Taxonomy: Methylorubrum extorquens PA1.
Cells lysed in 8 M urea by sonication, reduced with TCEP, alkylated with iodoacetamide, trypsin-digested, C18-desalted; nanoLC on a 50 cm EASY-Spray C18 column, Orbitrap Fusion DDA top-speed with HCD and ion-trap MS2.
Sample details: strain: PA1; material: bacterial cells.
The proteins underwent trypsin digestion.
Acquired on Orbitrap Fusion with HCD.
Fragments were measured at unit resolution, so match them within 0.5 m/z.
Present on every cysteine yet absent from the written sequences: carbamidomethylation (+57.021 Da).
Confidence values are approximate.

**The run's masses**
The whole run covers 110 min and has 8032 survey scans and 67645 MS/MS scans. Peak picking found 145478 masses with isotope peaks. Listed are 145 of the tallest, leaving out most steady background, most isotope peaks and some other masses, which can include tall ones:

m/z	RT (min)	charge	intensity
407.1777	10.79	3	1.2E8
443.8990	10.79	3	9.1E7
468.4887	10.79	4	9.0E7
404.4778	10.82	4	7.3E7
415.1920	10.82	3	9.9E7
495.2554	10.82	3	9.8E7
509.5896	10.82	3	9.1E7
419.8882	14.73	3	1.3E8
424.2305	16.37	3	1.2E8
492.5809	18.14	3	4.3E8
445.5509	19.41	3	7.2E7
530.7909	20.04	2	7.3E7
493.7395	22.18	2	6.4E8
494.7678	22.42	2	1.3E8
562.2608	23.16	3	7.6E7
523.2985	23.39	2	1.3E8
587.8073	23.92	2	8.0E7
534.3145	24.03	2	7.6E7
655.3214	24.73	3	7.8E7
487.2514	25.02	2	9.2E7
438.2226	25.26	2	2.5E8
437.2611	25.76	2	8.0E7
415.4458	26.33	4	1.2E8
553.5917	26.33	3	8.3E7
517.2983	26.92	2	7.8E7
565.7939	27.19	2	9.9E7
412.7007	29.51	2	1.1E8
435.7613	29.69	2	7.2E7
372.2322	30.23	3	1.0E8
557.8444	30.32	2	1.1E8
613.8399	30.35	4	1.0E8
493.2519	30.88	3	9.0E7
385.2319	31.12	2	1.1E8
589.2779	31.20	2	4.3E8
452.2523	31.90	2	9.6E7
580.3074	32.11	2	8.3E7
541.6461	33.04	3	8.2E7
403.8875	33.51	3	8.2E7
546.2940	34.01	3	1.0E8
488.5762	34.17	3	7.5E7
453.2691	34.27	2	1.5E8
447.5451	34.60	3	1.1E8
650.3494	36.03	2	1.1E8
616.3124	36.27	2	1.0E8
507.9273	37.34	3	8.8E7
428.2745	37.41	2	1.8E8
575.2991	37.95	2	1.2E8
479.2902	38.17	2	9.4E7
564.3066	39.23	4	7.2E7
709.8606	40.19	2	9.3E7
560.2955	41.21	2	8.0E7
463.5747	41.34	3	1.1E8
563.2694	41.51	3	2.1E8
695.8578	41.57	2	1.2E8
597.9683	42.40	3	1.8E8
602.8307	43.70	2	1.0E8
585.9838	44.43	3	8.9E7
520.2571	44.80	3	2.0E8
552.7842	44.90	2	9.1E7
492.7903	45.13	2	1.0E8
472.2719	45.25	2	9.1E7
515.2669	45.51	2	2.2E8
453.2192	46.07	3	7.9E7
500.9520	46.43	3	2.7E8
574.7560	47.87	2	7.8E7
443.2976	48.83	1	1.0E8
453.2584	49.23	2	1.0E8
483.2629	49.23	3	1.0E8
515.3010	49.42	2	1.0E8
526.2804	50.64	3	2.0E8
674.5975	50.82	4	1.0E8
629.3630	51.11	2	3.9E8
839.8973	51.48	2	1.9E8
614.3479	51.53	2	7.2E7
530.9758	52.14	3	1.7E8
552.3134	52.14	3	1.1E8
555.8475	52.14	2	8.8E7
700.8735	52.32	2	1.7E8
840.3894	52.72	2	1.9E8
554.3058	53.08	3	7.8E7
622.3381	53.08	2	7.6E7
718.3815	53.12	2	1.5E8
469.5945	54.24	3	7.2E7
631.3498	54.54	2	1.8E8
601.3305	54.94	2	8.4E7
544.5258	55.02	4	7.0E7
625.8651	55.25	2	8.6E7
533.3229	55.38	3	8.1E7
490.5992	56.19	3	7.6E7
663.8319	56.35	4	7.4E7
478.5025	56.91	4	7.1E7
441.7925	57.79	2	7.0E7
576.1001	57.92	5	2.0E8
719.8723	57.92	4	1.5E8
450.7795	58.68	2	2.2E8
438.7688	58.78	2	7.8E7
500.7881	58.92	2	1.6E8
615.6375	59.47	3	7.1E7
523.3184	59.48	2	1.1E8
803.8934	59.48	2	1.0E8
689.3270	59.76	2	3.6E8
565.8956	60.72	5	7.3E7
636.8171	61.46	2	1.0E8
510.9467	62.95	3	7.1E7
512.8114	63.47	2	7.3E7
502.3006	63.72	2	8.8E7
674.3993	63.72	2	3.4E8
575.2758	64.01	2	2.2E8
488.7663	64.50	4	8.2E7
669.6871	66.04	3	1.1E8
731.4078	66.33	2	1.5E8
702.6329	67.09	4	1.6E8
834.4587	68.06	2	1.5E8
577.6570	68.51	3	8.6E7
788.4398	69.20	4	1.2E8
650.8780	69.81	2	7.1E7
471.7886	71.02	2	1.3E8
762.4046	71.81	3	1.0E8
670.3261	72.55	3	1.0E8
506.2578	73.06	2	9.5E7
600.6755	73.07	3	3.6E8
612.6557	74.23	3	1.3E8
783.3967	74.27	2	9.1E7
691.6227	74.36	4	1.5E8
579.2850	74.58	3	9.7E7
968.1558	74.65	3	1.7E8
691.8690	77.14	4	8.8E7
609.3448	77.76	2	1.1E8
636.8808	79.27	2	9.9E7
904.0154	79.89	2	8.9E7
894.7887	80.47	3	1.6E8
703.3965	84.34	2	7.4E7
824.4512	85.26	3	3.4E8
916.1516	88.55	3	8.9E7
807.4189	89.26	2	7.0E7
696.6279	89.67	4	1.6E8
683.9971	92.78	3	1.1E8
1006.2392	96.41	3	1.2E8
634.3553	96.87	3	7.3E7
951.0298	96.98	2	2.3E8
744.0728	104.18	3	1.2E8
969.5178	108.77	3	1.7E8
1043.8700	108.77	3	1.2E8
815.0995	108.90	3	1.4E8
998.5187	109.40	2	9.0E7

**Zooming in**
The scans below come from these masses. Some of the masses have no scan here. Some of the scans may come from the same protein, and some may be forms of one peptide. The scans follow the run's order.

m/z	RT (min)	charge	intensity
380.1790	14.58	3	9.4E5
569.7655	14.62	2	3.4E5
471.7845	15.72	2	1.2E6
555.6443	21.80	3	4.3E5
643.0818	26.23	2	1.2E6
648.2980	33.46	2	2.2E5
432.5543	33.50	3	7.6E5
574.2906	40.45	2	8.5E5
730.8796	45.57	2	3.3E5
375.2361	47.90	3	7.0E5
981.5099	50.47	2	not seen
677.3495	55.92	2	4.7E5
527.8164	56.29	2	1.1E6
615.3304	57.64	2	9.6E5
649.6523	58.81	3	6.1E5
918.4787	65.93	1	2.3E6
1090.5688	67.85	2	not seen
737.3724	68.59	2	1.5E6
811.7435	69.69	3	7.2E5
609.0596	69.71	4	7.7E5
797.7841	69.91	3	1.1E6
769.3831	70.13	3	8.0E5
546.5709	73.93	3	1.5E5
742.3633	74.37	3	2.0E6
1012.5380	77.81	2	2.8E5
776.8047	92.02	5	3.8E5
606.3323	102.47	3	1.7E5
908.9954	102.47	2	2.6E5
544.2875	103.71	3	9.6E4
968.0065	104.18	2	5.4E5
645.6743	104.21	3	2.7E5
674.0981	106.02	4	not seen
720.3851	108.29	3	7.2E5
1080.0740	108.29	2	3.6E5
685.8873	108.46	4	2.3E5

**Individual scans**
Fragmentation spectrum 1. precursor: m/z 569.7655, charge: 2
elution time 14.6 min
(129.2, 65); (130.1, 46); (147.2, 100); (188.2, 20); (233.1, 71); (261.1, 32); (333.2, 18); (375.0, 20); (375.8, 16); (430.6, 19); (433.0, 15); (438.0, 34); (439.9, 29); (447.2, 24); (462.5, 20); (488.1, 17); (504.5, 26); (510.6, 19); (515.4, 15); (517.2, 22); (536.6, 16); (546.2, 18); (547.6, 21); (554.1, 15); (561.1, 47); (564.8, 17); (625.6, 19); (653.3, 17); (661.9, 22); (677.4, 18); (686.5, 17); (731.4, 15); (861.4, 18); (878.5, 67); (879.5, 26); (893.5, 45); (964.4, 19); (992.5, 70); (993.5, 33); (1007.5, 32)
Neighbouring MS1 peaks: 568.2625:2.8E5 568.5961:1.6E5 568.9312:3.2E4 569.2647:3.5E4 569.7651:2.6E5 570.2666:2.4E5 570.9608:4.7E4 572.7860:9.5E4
Possible identities:
#1 MEEMRESVK (prob. 98%)
From: NADH-quinone oxidoreductase subunit D (nuoD, A9W1N0, Methylorubrum extorquens)
Marked peaks:
y1-18 129.2
y1 147.2
a2 233.1
b2 261.1
y3 333.2
y7^2 439.9
b7^2 447.2
y4 462.5
y8^2 504.5
precursor-18^2 561.1
b5 677.4
y6-18 731.4
y7-17 861.4
y7 878.5
y7 isotope 879.5
b7 893.5
b8 992.5
b8 isotope 993.5
y8 1007.5

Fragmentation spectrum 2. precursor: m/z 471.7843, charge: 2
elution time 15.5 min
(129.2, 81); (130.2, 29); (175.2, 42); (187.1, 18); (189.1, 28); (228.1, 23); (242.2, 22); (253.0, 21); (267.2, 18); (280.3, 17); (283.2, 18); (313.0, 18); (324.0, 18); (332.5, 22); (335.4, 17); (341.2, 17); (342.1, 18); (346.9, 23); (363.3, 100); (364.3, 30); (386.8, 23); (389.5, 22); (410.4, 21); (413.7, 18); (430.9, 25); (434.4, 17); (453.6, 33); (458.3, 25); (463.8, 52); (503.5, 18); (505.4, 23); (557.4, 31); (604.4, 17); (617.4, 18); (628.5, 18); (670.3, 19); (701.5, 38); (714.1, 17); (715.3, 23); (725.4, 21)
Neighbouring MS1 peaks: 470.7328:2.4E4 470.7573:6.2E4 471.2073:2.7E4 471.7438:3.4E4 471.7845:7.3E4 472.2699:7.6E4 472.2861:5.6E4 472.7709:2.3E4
Possible identities: unknown

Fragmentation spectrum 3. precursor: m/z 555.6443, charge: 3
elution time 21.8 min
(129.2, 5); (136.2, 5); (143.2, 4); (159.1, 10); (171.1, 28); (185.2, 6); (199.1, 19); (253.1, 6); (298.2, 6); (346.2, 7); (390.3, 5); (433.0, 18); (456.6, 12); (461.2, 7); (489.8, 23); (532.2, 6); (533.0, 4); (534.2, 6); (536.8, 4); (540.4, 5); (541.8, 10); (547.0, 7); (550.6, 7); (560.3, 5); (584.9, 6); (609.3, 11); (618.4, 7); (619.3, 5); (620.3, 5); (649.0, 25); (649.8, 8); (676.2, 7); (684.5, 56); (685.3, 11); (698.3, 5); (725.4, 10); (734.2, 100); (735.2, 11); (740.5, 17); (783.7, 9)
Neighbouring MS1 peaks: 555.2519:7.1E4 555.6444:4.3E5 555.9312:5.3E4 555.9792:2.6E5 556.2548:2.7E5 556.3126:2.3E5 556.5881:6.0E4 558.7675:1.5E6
Possible identities:
#1 VVVAGAHSLRDGQTVR (prob. 90%)
From: Efflux RND transporter periplasmic adaptor subunit (KEC54_24265, A0AAX3WFZ7, Methylorubrum extorquens)
Marked peaks:
a2 171.1
b2 199.1
b3 298.2
y12^3 433.0
y13^3 456.6
y14^3 489.8
y5 560.3
y10^2 584.9
y11^2 620.3
y12^2 649.0
y13^2 684.5
y14-17^2 or y14-18^2 725.4
y14^2 734.2
y15^2 783.7

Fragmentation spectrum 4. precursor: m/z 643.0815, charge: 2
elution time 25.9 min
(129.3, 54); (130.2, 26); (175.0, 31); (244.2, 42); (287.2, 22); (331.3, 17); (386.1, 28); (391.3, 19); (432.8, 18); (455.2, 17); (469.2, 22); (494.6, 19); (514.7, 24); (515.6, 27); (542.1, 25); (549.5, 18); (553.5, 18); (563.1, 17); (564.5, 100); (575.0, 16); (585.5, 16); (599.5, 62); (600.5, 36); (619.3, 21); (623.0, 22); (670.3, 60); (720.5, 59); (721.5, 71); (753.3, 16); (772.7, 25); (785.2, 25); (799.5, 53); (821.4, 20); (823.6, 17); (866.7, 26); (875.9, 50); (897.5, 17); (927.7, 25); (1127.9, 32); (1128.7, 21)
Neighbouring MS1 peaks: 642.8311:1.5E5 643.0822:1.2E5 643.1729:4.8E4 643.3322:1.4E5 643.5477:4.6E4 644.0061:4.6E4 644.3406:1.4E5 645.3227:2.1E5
Possible identities: no peptide assigned

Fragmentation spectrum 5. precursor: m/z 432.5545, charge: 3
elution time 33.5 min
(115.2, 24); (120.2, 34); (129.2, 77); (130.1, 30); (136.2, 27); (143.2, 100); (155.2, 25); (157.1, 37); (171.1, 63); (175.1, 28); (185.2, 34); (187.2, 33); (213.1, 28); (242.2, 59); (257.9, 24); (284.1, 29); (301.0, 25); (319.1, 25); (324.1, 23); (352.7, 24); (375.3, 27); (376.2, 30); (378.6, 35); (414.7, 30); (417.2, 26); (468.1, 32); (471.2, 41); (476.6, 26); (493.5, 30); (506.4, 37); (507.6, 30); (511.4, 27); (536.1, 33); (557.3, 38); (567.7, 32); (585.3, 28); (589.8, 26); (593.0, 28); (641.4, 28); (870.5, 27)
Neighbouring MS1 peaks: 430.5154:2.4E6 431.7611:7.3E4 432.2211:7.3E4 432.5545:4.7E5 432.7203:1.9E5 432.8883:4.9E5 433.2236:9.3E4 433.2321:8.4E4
Possible identities:
#1 IGLAADNGNWHK (prob. 99%)
From: Conserved protein (Orf5) involved in biosynthesis of tetrahydromethanopterin (TK0001_4142, A0A2N9ATR9, Methylorubrum extorquens)
Marked peaks:
b2 171.1
y2 or b3 284.1
b7-18^2 319.1
y6^2 378.6
y8^2 471.2
y9^2 or b10^2 506.4
y5 641.4
y7 870.5

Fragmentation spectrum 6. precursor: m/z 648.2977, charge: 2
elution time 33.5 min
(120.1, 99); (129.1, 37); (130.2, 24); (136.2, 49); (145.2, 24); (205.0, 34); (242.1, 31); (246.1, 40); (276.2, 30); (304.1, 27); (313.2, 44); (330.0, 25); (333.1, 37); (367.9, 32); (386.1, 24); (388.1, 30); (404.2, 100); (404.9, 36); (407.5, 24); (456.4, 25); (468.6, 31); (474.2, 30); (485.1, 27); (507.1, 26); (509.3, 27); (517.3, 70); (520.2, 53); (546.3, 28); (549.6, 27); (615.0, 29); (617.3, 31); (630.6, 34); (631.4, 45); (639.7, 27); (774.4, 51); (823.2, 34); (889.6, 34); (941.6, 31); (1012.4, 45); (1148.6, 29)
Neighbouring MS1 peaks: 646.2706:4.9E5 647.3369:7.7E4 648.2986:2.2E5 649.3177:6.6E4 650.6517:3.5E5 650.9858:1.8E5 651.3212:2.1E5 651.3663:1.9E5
Possible identities:
#1 FGSDDQEIASAR (prob. 99%)
From: Uncharacterized protein (BK022_06325, A0A1S1P7X4, Methylorubrum extorquens)
Marked peaks:
b2 205.0
y2 246.1
y3 333.1
y4-18 386.1
y4 404.2
y5 517.3
y10^2 546.3
y7 774.4
y8 889.6
y11 1148.6

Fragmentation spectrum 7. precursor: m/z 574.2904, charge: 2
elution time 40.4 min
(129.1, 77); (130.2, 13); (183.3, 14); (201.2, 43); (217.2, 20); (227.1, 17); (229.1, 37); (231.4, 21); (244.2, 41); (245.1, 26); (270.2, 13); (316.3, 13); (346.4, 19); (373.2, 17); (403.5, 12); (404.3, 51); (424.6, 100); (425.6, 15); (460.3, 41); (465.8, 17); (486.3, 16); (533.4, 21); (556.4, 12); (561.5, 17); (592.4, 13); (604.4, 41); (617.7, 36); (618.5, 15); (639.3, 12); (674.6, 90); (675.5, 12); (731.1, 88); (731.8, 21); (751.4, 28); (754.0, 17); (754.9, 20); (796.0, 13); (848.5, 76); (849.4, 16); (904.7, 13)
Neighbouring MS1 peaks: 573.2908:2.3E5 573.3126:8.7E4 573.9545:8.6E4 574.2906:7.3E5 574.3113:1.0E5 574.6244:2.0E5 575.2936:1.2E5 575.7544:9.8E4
Possible identities:
#1 EVAPFAEAGTR (prob. 99%)
From: Efflux RND transporter periplasmic adaptor subunit (KEC54_24265, A0AAX3WFZ7, Methylorubrum extorquens)
Marked peaks:
a2 201.2
b2 229.1
y3-17 316.3
y4 404.3
y8^2 424.6
y9^2 460.3
y5 533.4
y6 604.4
y7 751.4
y8 848.5
y8 isotope 849.4

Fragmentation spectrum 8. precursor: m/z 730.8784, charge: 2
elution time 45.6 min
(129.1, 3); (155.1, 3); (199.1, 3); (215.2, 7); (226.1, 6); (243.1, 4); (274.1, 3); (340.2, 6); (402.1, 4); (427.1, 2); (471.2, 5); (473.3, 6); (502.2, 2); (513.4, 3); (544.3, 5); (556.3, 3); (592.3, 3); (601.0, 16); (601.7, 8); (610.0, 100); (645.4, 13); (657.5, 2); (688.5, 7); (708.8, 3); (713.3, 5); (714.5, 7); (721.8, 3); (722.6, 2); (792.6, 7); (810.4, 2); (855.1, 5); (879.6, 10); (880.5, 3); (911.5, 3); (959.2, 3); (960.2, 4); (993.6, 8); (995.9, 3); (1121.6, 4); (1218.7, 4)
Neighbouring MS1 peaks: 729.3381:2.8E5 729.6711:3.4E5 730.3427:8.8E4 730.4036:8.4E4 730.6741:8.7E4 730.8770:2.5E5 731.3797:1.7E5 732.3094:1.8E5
Possible identities:
#1 LEPGANSFTAAQVR (prob. 99%)
From: PepSY domain-containing protein (KEC54_04075, A0AAX3WHE0, Methylorubrum extorquens)
Marked peaks:
a2 215.2
b2 243.1
y2 274.1
b3 340.2
y4 473.3
y5 544.3
y12-18^2 601.0
y12^2 610.0
y6 645.4
y7 792.6
y8 879.6
y8 isotope 880.5
y9 993.6
y11 1121.6
y12 1218.7

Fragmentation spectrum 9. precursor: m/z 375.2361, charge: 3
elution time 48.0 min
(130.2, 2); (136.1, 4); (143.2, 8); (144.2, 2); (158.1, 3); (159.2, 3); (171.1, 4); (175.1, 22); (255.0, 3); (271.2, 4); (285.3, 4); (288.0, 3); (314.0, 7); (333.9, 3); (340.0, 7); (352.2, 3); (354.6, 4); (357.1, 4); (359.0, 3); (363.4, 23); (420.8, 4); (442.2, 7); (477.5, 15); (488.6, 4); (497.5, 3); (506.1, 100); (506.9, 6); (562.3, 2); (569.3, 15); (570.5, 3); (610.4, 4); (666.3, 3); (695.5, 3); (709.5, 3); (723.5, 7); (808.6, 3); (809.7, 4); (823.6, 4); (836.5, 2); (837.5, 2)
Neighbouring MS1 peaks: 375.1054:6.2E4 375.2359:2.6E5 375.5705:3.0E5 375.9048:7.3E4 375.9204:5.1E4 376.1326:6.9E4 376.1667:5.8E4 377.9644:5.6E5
Possible identities:
#1 IGLDRPALLR (prob. 99%)
From: phosphoenolpyruvate--protein phosphotransferase (Mchl_0920, B7L248, Methylorubrum extorquens)
Marked peaks:
a2 143.2
y1-17 158.1
b2 171.1
y1 175.1
y2-17 271.2
y5^2 285.3
y6^2 363.4
y7^2 420.8
y8^2 477.5
y9^2 506.1
y5 569.3
y5 isotope 570.5
b7 723.5
b8 836.5

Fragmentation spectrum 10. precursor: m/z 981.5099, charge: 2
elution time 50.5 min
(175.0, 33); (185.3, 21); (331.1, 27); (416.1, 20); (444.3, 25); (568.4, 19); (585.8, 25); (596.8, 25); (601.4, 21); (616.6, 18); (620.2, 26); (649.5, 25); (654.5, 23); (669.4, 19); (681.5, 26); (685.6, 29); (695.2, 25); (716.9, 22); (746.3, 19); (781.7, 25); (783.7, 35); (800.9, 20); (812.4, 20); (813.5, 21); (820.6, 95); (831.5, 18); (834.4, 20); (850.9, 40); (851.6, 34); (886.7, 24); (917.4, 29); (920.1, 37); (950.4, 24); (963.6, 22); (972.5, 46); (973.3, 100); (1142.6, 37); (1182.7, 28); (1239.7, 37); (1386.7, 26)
Possible identities:
#1 NFSINFGPQHPAAHGVLR (prob. 90%)
From: NADH-quinone oxidoreductase subunit D (nuoD, A9W1N0, Methylorubrum extorquens)
Marked peaks:
y1 175.0
b3-18 331.1
y4 444.3
y8 820.6
y16^2 850.9
precursor-18^2 972.5
b10 1142.6
y11 1182.7
y12 1239.7
y13 1386.7

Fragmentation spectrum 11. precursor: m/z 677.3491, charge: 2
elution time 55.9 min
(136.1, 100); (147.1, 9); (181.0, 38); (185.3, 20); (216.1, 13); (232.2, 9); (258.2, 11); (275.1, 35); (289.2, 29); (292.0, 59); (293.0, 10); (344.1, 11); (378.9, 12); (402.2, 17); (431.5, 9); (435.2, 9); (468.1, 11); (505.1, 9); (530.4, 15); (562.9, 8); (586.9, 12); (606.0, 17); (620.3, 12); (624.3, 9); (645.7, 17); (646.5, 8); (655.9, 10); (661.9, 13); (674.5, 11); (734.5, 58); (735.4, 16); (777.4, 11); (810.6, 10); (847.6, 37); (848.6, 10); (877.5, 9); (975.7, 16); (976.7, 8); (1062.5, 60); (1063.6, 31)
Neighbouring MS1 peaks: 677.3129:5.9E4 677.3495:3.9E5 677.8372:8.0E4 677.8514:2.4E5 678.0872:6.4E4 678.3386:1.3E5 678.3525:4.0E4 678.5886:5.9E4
Possible identities:
#1 YQSQLGFQIGGR (prob. 99%)
From: Efflux RND transporter periplasmic adaptor subunit (KEC54_24265, A0AAX3WFZ7, Methylorubrum extorquens)
Marked peaks:
y2 232.2
b2-17 275.1
y3 289.2
b2 292.0
b3 378.9
y4 402.2
y5 530.4
b5 620.3
y7 734.5
y7 isotope 735.4
y8 847.6
y8 isotope 848.6
y9 975.7
y9 isotope 976.7
y10 1062.5
y10 isotope 1063.6

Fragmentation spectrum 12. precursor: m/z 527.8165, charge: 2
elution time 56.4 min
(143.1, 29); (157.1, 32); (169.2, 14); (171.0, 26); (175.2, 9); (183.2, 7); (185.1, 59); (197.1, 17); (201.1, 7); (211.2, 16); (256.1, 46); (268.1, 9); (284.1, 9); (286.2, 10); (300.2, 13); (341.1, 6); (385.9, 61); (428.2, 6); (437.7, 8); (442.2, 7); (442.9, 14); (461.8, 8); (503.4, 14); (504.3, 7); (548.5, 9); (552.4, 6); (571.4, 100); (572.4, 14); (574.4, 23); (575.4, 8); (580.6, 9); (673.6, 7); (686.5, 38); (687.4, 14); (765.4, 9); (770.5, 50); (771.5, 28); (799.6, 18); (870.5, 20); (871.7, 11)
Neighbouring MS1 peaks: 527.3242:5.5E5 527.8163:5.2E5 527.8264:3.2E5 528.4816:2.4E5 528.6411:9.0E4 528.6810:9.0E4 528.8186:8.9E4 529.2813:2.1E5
Possible identities:
#1 LAALDPIVSR (prob. 99%)
From: Efflux RND transporter periplasmic adaptor subunit (KEC54_24265, A0AAX3WFZ7, Methylorubrum extorquens)
Marked peaks:
a2 157.1
y1 175.2
b2 185.1
b3 256.1
y5^2 286.2
y5 571.4
y5 isotope 572.4
y6 686.5
y6 isotope 687.4
y7 799.6
y8 870.5
y8 isotope 871.7

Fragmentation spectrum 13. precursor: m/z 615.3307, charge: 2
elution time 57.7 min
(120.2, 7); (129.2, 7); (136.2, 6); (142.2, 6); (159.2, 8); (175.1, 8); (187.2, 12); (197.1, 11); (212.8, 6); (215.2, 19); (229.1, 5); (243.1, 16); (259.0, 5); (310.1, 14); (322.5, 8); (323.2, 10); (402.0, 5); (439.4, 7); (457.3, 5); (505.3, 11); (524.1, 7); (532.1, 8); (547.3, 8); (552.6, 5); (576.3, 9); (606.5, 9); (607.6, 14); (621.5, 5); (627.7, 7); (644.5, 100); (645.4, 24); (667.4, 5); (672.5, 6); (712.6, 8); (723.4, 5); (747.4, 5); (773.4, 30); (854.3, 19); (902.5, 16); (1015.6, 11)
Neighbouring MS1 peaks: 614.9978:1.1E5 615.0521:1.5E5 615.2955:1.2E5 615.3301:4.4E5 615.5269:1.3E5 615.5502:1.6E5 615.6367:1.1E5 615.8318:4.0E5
Possible identities:
#1 LTLEEPGPAFR (prob. 99%)
From: Efflux RND transporter periplasmic adaptor subunit (KEC54_24265, A0AAX3WFZ7, Methylorubrum extorquens)
Marked peaks:
Imm-F 120.2
y1 175.1
a2 187.2
b2-18 197.1
b2 215.2
b3-18 310.1
b4-18 439.4
b4 457.3
y5 547.3
precursor-18^2 606.5
y6 644.5
y6 isotope 645.4
b7-17 723.4
y7 773.4
y8 902.5
y9 1015.6

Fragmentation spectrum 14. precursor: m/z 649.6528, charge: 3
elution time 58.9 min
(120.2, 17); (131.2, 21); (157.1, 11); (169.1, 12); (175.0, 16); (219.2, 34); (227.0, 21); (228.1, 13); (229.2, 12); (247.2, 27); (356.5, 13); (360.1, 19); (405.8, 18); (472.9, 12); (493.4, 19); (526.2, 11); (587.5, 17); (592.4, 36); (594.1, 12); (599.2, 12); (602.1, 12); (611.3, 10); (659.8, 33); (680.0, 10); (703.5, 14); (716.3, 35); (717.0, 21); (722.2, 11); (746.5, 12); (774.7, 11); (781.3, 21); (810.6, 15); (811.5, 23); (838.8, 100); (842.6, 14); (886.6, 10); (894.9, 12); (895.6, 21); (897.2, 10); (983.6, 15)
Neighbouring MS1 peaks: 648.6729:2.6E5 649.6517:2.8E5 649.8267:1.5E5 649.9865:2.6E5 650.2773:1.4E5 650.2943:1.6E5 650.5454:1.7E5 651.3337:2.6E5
Possible identities:
#1 SAIDELVERGDGIGSGESR (prob. 90%)
From: phosphoenolpyruvate--protein phosphotransferase (Mchl_0920, B7L248, Methylorubrum extorquens)
Marked peaks:
y1-18 157.1
y1 175.0
y6 592.4
b6-18 611.3
y13^2 659.8
y14^2 716.3
y15^2 781.3
y16^2 838.8
y17^2 894.9

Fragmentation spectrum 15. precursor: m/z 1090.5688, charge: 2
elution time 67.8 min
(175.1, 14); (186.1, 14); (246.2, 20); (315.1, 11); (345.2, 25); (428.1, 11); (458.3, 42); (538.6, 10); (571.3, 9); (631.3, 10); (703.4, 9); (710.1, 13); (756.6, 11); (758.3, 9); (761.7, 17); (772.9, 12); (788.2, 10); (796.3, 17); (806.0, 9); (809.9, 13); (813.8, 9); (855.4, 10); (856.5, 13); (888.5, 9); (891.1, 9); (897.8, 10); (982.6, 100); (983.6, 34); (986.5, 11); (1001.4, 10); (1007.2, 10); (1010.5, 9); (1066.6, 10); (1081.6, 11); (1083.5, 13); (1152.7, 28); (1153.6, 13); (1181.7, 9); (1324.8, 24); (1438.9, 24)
Possible identities:
#1 LVGQESQNGDGLPENAILVAR (prob. 99%)
From: phosphoenolpyruvate--protein phosphotransferase (Mchl_0920, B7L248, Methylorubrum extorquens)
Marked peaks:
y1 175.1
y2 246.2
y3 345.2
y4 458.3
y5 571.3
y7 756.6
b8 856.5
y9 982.6
y9 isotope 983.6
b10-18 1010.5
precursor-18^2 1081.6
y11 1152.7
y11 isotope 1153.6
y13 1324.8
y14 1438.9

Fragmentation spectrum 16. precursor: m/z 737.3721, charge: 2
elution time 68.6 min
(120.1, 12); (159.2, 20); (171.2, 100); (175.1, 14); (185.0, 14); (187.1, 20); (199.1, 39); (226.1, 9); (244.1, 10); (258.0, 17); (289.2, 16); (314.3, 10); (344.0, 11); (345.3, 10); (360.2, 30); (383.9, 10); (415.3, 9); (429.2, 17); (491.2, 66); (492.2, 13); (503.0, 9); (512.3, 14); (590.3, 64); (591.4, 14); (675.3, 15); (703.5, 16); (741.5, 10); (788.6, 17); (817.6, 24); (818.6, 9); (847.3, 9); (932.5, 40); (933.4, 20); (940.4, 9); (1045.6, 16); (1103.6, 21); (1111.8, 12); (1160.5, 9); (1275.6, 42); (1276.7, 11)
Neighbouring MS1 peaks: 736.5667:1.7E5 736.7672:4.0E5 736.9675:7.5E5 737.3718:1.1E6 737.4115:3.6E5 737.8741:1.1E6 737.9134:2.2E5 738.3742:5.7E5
Possible identities:
#1 VVDDLDNLVMANR (prob. 99%)
From: NADH-quinone oxidoreductase subunit D (nuoD, A9W1N0, Methylorubrum extorquens)
Marked peaks:
a2 171.2
y1 175.1
b2 199.1
y2 289.2
b3 314.3
y3 360.2
b4 429.2
y4 491.2
y4 isotope 492.2
y5 590.3
y5 isotope 591.4
y6 703.5
y7 817.6
y7 isotope 818.6
y8 932.5
y8 isotope 933.4
y9 1045.6
y10 1160.5
y11 1275.6
y11 isotope 1276.7

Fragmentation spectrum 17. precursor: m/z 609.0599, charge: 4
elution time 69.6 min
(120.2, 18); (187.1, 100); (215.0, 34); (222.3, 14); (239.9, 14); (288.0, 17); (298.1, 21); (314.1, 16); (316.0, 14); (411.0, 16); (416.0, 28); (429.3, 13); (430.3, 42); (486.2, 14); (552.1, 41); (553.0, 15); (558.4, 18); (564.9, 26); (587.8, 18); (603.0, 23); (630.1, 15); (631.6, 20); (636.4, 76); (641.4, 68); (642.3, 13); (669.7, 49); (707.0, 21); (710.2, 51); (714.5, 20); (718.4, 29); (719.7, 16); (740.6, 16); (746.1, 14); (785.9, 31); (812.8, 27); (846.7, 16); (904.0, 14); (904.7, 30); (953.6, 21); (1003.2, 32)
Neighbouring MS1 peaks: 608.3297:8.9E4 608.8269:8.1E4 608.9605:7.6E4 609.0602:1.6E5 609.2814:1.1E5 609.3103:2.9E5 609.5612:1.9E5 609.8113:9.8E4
Possible identities:
#1 DVTLVVDGTDHPIPDVGEGWRR (prob. 90%)
From: Malto-oligosyltrehalose trehalohydrolase (TK0001_3087, A0A2N9AQW4, Methylorubrum extorquens)
Marked peaks:
a2 187.1
b2 215.0
a3 or y4^2 288.0
b3-18 298.1
y2-17 or b6^2 314.1
b3 316.0
b4 429.3
y7^2 430.3
y15^3 564.9
y16^3 603.0
y17^3 636.4
y11^2 641.4
y19^3 707.0
y12^2 710.2
y20^3 740.6
y15^2 846.7
y16^2 904.0
y17^2 953.6
y18^2 1003.2

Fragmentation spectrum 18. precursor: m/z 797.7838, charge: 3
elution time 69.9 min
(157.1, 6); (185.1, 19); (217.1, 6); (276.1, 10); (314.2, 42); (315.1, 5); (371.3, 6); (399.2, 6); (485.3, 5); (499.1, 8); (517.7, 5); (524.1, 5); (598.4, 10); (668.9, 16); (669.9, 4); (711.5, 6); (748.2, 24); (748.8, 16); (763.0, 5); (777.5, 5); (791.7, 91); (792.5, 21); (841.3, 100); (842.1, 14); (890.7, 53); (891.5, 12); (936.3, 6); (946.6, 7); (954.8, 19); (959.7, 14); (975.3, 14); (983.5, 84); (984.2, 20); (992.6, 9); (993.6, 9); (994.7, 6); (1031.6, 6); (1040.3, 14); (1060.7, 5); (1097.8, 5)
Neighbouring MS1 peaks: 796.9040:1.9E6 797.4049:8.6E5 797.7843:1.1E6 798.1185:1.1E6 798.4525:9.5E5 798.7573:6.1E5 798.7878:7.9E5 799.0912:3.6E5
Possible identities:
#1 LAEIGQVVSPGQGIVTLARPETR (prob. 99%)
From: Efflux RND transporter periplasmic adaptor subunit (KEC54_24265, A0AAX3WFZ7, Methylorubrum extorquens)
Marked peaks:
b2 185.1
y2 276.1
b3 314.2
y4-17 485.3
y14^3 499.1
y14^2 748.2
y15^2 791.7
y16^2 841.3
y17^2 890.7
y18^2 954.8
y19^2 983.5

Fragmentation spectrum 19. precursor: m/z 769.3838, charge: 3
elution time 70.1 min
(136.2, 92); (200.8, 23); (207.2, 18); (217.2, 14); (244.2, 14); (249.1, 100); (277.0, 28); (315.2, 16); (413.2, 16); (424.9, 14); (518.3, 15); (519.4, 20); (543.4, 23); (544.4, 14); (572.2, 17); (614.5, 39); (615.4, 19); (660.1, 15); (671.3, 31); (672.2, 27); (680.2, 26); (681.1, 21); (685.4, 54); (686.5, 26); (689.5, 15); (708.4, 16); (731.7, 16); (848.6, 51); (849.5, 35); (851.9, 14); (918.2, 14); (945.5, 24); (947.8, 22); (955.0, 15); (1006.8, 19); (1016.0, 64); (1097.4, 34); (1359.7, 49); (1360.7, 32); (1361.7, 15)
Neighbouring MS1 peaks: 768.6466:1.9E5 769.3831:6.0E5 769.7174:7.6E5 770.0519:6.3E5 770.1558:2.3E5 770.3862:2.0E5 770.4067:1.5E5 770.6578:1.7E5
Possible identities:
#1 LYTEGFHVPEGEVYAAVEAPK (prob. 99%)
From: NADH-quinone oxidoreductase subunit D (nuoD, A9W1N0, Methylorubrum extorquens)
Marked peaks:
Imm-Y 136.2
y2 244.2
a2 249.1
b2 277.0
y3 315.2
b7^2 or y8^2 424.9
y5 543.4
y6 614.5
y6 isotope 615.4
b12-18^2 or y13-18^2 671.3
b12^2 or y13^2 680.2
y7 685.4
y7 isotope 686.5
y8 848.6
y8 isotope 849.5
y9 947.8
y19-18^2 1006.8
y20^2 1097.4
y13 or b12 1359.7

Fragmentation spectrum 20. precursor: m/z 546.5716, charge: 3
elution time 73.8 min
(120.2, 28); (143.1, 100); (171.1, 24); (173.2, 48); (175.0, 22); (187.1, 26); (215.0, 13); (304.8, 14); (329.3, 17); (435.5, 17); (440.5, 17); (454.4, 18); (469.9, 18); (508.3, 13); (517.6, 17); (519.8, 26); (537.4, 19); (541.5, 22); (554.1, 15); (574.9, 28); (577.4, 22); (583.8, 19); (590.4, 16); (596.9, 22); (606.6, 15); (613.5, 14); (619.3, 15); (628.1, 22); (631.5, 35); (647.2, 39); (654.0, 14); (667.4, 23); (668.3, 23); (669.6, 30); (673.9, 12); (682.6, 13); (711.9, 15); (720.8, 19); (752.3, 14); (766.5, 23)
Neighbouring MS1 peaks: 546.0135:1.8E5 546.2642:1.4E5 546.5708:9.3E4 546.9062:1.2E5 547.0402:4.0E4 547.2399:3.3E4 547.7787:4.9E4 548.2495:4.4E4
Possible identities: not identified

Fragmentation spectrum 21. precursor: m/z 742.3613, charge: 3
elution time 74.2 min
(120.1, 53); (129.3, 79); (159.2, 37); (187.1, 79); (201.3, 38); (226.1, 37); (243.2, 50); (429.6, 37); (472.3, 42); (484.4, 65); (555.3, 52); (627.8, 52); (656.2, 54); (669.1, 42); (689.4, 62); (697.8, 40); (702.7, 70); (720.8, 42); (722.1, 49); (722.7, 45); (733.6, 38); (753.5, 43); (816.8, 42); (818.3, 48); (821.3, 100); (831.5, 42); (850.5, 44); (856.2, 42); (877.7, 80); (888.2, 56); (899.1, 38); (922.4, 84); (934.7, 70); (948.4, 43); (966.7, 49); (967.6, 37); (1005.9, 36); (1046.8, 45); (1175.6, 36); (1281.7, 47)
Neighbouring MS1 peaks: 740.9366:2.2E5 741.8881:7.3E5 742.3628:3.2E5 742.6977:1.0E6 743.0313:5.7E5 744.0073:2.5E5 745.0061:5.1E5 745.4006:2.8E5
Possible identities: none found

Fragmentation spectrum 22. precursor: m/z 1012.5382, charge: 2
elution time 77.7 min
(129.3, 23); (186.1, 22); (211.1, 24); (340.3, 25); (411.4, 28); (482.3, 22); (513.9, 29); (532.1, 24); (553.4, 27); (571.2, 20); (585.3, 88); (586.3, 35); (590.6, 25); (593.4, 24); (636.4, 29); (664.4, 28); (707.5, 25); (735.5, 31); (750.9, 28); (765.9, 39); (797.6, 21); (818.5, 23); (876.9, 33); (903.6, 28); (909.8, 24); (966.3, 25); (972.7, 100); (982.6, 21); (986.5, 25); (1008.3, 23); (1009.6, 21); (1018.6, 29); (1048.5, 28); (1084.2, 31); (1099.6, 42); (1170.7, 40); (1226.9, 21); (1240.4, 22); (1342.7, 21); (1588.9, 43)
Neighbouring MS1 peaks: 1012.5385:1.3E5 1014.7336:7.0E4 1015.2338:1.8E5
Possible identities:
#1 SLPLEAAATAGNTLEPALER (prob. 90%)
From: Uncharacterized protein (KEC54_08245, A0AAX3WIV9, Methylorubrum extorquens)
Marked peaks:
b4 411.4
y5 585.3
y5 isotope 586.3
b6-18 593.4
y12^2 636.4
b7-18 664.4
y14^2 707.5
b8-18 735.5
y18-18^2 903.6
b11 982.6
y10 1099.6
y11 1170.7
y13 1342.7

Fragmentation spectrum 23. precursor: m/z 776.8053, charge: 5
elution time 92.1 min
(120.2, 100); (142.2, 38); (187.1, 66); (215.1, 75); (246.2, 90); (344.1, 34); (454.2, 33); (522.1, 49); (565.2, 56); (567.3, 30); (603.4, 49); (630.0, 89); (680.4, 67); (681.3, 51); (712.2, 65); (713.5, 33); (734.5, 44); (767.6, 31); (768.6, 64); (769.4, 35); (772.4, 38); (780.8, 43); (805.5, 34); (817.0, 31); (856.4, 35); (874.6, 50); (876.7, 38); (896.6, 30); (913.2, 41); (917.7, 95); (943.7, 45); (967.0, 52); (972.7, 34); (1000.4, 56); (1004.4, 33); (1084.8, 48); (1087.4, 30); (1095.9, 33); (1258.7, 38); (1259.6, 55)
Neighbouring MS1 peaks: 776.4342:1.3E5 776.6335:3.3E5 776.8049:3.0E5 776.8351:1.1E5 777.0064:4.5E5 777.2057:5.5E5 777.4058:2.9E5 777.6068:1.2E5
Possible identities: unknown

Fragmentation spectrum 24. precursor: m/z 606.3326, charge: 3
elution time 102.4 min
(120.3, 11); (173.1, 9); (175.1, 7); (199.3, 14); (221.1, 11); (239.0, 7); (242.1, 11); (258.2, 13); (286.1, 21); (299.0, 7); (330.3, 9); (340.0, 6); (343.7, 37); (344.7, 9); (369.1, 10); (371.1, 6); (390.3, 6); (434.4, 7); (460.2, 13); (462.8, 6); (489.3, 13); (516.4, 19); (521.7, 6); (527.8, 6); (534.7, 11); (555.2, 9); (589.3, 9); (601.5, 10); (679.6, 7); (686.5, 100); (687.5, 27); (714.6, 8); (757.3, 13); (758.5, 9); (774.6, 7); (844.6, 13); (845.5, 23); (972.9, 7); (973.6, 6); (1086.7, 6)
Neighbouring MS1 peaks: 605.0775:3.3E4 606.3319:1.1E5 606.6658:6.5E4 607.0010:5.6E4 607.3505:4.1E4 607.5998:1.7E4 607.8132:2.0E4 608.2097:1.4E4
Possible identities:
#1 DGLFTVVLQSAPEITAR (prob. 99%)
From: Efflux RND transporter periplasmic adaptor subunit (KEC54_24265, A0AAX3WFZ7, Methylorubrum extorquens)
Marked peaks:
Imm-F 120.3
b2 173.1
y1 175.1
a3 258.2
b3 286.1
y3-17 330.3
y6^2 343.7
y4 460.2
b5-18 516.4
b10-18^2 521.7
y5 589.3
b13^2 679.6
y6 686.5
y6 isotope 687.5
y7 757.3
y8 844.6
b8 845.5

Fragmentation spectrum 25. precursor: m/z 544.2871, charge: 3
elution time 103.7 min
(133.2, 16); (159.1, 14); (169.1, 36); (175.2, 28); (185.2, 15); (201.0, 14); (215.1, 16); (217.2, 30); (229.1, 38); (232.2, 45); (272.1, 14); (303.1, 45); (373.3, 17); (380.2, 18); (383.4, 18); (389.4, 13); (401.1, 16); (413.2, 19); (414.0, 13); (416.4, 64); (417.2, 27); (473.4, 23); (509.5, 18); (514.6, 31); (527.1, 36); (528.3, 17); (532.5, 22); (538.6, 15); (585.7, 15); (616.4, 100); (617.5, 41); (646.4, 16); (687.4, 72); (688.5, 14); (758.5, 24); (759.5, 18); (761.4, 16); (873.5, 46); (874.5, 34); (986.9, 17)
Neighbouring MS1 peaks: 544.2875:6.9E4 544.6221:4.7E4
Possible identities:
#1 LMTDAILDAAAEIAGR (prob. 99%)
From: Alpha/beta fold hydrolase (KEC54_23905, A0AAX3WEM2, Methylorubrum extorquens)
Marked peaks:
y1 175.2
a2 217.2
y2 232.2
y3 303.1
y4 416.4
precursor-18^3 538.6
y6 616.4
y6 isotope 617.5
y7 687.4
y7 isotope 688.5
y8 or b7 758.5
y9 or b8 873.5

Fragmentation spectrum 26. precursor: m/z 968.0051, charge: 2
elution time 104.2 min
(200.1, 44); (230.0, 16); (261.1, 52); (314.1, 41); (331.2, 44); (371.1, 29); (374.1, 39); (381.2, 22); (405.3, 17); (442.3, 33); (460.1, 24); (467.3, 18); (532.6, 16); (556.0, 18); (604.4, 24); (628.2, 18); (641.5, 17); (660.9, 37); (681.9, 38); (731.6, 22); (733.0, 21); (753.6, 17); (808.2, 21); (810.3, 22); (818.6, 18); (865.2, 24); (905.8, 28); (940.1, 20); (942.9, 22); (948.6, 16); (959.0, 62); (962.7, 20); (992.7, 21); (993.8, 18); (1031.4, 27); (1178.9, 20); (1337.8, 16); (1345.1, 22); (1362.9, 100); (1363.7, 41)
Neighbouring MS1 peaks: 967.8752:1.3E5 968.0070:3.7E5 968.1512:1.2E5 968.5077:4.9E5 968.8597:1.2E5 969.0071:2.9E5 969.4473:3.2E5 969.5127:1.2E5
Possible identities:
#1 QAMELPSWTGVFLIGGTK (prob. 90%)
From: Malto-oligosyltrehalose trehalohydrolase (TK0001_3087, A0A2N9AQW4, Methylorubrum extorquens)
Marked peaks:
b2 200.1
b3-17 314.1
b3 331.2
b4-18 442.3
b4 460.1
y13^2 681.9
precursor-18^2 959.0
y10 992.7
y11 1178.9
y13 1362.9
y13 isotope 1363.7

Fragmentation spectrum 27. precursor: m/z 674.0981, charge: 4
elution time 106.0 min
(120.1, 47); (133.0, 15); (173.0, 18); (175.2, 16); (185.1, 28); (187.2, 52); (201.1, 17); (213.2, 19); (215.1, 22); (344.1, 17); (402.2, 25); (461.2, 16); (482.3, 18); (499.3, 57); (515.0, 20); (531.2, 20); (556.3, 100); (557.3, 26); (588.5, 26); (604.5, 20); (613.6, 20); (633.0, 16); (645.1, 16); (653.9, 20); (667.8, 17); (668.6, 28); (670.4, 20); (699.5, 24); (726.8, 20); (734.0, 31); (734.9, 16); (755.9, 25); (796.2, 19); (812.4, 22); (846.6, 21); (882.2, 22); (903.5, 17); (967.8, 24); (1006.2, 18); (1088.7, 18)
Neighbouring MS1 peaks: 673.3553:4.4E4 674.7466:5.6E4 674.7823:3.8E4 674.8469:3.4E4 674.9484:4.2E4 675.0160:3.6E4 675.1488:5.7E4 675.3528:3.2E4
Possible identities: none found

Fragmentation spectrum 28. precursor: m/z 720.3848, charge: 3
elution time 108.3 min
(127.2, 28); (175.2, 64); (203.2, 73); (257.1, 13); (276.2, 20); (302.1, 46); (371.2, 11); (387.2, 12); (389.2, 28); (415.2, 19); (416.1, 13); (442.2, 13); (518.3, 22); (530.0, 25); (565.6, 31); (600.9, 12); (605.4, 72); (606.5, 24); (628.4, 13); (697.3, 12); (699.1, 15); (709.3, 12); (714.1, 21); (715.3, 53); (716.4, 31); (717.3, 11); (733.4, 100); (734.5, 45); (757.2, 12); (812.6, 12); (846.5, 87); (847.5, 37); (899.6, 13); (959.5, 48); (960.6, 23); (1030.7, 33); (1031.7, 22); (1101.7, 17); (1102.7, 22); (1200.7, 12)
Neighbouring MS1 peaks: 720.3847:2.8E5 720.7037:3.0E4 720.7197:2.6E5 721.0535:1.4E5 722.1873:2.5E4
Possible identities:
#1 AMVLSADAAEVAALIQSELTR (prob. 99%)
From: phosphoenolpyruvate--protein phosphotransferase (Mchl_0920, B7L248, Methylorubrum extorquens)
Marked peaks:
y1 175.2
b2 203.2
y2 276.2
b3 302.1
y3 389.2
b4 415.2
y4 518.3
b11^2 530.0
b12^2 565.6
y11^2 or b13^2 600.9
y5 605.4
y5 isotope 606.5
b15^2 714.1
y6 733.4
y6 isotope 734.5
b17-18^2 or b9-18 812.6
y7 846.5
y7 isotope 847.5
b10 or y8 959.5
y9 1030.7
y9 isotope 1031.7
y10 1101.7
y11 or b13 1200.7

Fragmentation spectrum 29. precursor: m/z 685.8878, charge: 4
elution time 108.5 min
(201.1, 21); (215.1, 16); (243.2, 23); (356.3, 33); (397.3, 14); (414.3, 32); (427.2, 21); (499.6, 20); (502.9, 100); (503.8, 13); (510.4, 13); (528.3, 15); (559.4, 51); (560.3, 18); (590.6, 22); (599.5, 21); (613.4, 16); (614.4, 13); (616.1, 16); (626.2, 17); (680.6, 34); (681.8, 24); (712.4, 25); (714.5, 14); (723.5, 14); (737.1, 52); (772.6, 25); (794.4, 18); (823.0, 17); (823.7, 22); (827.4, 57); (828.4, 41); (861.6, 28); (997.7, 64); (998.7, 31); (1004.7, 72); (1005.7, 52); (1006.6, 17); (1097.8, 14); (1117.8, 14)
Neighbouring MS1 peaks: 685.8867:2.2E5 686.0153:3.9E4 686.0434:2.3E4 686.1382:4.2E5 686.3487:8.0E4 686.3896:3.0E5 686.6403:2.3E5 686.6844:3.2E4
Possible identities:
#1 RLDDLVDLGVTAIELLPLADFKGTR (prob. 99%)
From: Malto-oligosyltrehalose trehalohydrolase (TK0001_3087, A0A2N9AQW4, Methylorubrum extorquens)
Marked peaks:
b7^2 414.3
b9^2 499.6
y9^2 502.9
y10^2 559.4
b11^2 599.5
b5 613.4
y11^2 616.1
b12-18^2 626.2
y12^2 680.6
b6 712.4
y6 723.5
y13^2 737.1
y14^2 772.6
y7 794.4
y15^2 823.0
b7 827.4
b9 997.7
b9 isotope 998.7
y9 1004.7
y9 isotope 1005.7
y10 1117.8

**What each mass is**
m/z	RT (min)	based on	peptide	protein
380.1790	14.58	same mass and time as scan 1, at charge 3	MEEMRESVK	nuoD
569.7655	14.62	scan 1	MEEMRESVK	nuoD
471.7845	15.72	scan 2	unlabelled	-
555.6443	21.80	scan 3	VVVAGAHSLRDGQTVR	Efflux RND transporter periplasmic adaptor subunit (A0AAX3WFZ7)
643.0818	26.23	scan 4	unlabelled	-
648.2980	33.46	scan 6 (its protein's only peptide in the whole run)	FGSDDQEIASAR	Uncharacterized protein (A0A1S1P7X4) (rests on one peptide)
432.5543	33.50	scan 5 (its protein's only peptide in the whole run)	IGLAADNGNWHK	Conserved protein (Orf5) involved in biosynthesis of tetrahydromethanopterin (A0A2N9ATR9) (rests on one peptide)
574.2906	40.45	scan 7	EVAPFAEAGTR	Efflux RND transporter periplasmic adaptor subunit (A0AAX3WFZ7)
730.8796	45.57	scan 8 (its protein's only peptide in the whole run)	LEPGANSFTAAQVR	PepSY domain-containing protein (A0AAX3WHE0) (rests on one peptide)
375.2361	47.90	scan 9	IGLDRPALLR	phosphoenolpyruvate--protein phosphotransferase (B7L248)
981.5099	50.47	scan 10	NFSINFGPQHPAAHGVLR	nuoD
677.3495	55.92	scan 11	YQSQLGFQIGGR	Efflux RND transporter periplasmic adaptor subunit (A0AAX3WFZ7)
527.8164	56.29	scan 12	LAALDPIVSR	Efflux RND transporter periplasmic adaptor subunit (A0AAX3WFZ7)
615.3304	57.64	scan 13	LTLEEPGPAFR	Efflux RND transporter periplasmic adaptor subunit (A0AAX3WFZ7)
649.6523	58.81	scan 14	SAIDELVERGDGIGSGESR	phosphoenolpyruvate--protein phosphotransferase (B7L248)
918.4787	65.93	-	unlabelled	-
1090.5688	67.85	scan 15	LVGQESQNGDGLPENAILVAR	phosphoenolpyruvate--protein phosphotransferase (B7L248)
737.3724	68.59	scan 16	VVDDLDNLVMANR	nuoD
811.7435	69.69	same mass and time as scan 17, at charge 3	DVTLVVDGTDHPIPDVGEGWRR	Malto-oligosyltrehalose trehalohydrolase (A0A2N9AQW4)
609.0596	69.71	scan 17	DVTLVVDGTDHPIPDVGEGWRR	Malto-oligosyltrehalose trehalohydrolase (A0A2N9AQW4)
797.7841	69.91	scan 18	LAEIGQVVSPGQGIVTLARPETR	Efflux RND transporter periplasmic adaptor subunit (A0AAX3WFZ7)
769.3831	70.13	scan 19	LYTEGFHVPEGEVYAAVEAPK	nuoD
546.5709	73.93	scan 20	unlabelled	-
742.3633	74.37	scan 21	unlabelled	-
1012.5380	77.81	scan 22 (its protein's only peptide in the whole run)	SLPLEAAATAGNTLEPALER	Uncharacterized protein (A0AAX3WIV9) (rests on one peptide)
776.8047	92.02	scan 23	unlabelled	-
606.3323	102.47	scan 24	DGLFTVVLQSAPEITAR	Efflux RND transporter periplasmic adaptor subunit (A0AAX3WFZ7)
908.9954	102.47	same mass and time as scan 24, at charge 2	DGLFTVVLQSAPEITAR	Efflux RND transporter periplasmic adaptor subunit (A0AAX3WFZ7)
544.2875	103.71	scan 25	LMTDAILDAAAEIAGR	Alpha/beta fold hydrolase (A0AAX3WEM2)
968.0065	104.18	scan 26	QAMELPSWTGVFLIGGTK	Malto-oligosyltrehalose trehalohydrolase (A0A2N9AQW4)
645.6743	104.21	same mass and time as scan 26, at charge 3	QAMELPSWTGVFLIGGTK	Malto-oligosyltrehalose trehalohydrolase (A0A2N9AQW4)
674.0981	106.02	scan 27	unlabelled	-
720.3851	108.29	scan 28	AMVLSADAAEVAALIQSELTR	phosphoenolpyruvate--protein phosphotransferase (B7L248)
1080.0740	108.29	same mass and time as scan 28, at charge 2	AMVLSADAAEVAALIQSELTR	phosphoenolpyruvate--protein phosphotransferase (B7L248)
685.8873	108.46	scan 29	RLDDLVDLGVTAIELLPLADFKGTR	Malto-oligosyltrehalose trehalohydrolase (A0A2N9AQW4)

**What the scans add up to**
- Scans 1, 10, 16 and 19: 4 peptides of NADH-quinone oxidoreductase subunit D (nuoD, A9W1N0, Methylorubrum extorquens). These scans cover residues 8-25, 183-195, 263-271 and 317-337 of its 396 residues.
- Scans 3, 7, 11, 12, 13, 18 and 24: 7 peptides of Efflux RND transporter periplasmic adaptor subunit (KEC54_24265, A0AAX3WFZ7, Methylorubrum extorquens). These scans cover residues 59-70, 88-97, 183-205, 222-238, 243-253, 259-269 and 362-377 of its 383 residues.
- Scans 9, 14, 15 and 28: 4 peptides of phosphoenolpyruvate--protein phosphotransferase (Mchl_0920, B7L248, Methylorubrum extorquens). These scans cover residues 229-247, 317-337, 538-547 and 711-731 of its 753 residues.
- Scans 17, 26 and 29: 3 peptides of Malto-oligosyltrehalose trehalohydrolase (TK0001_3087, A0A2N9AQW4, Methylorubrum extorquens). These scans cover residues 29-50, 133-157 and 584-601 of its 601 residues.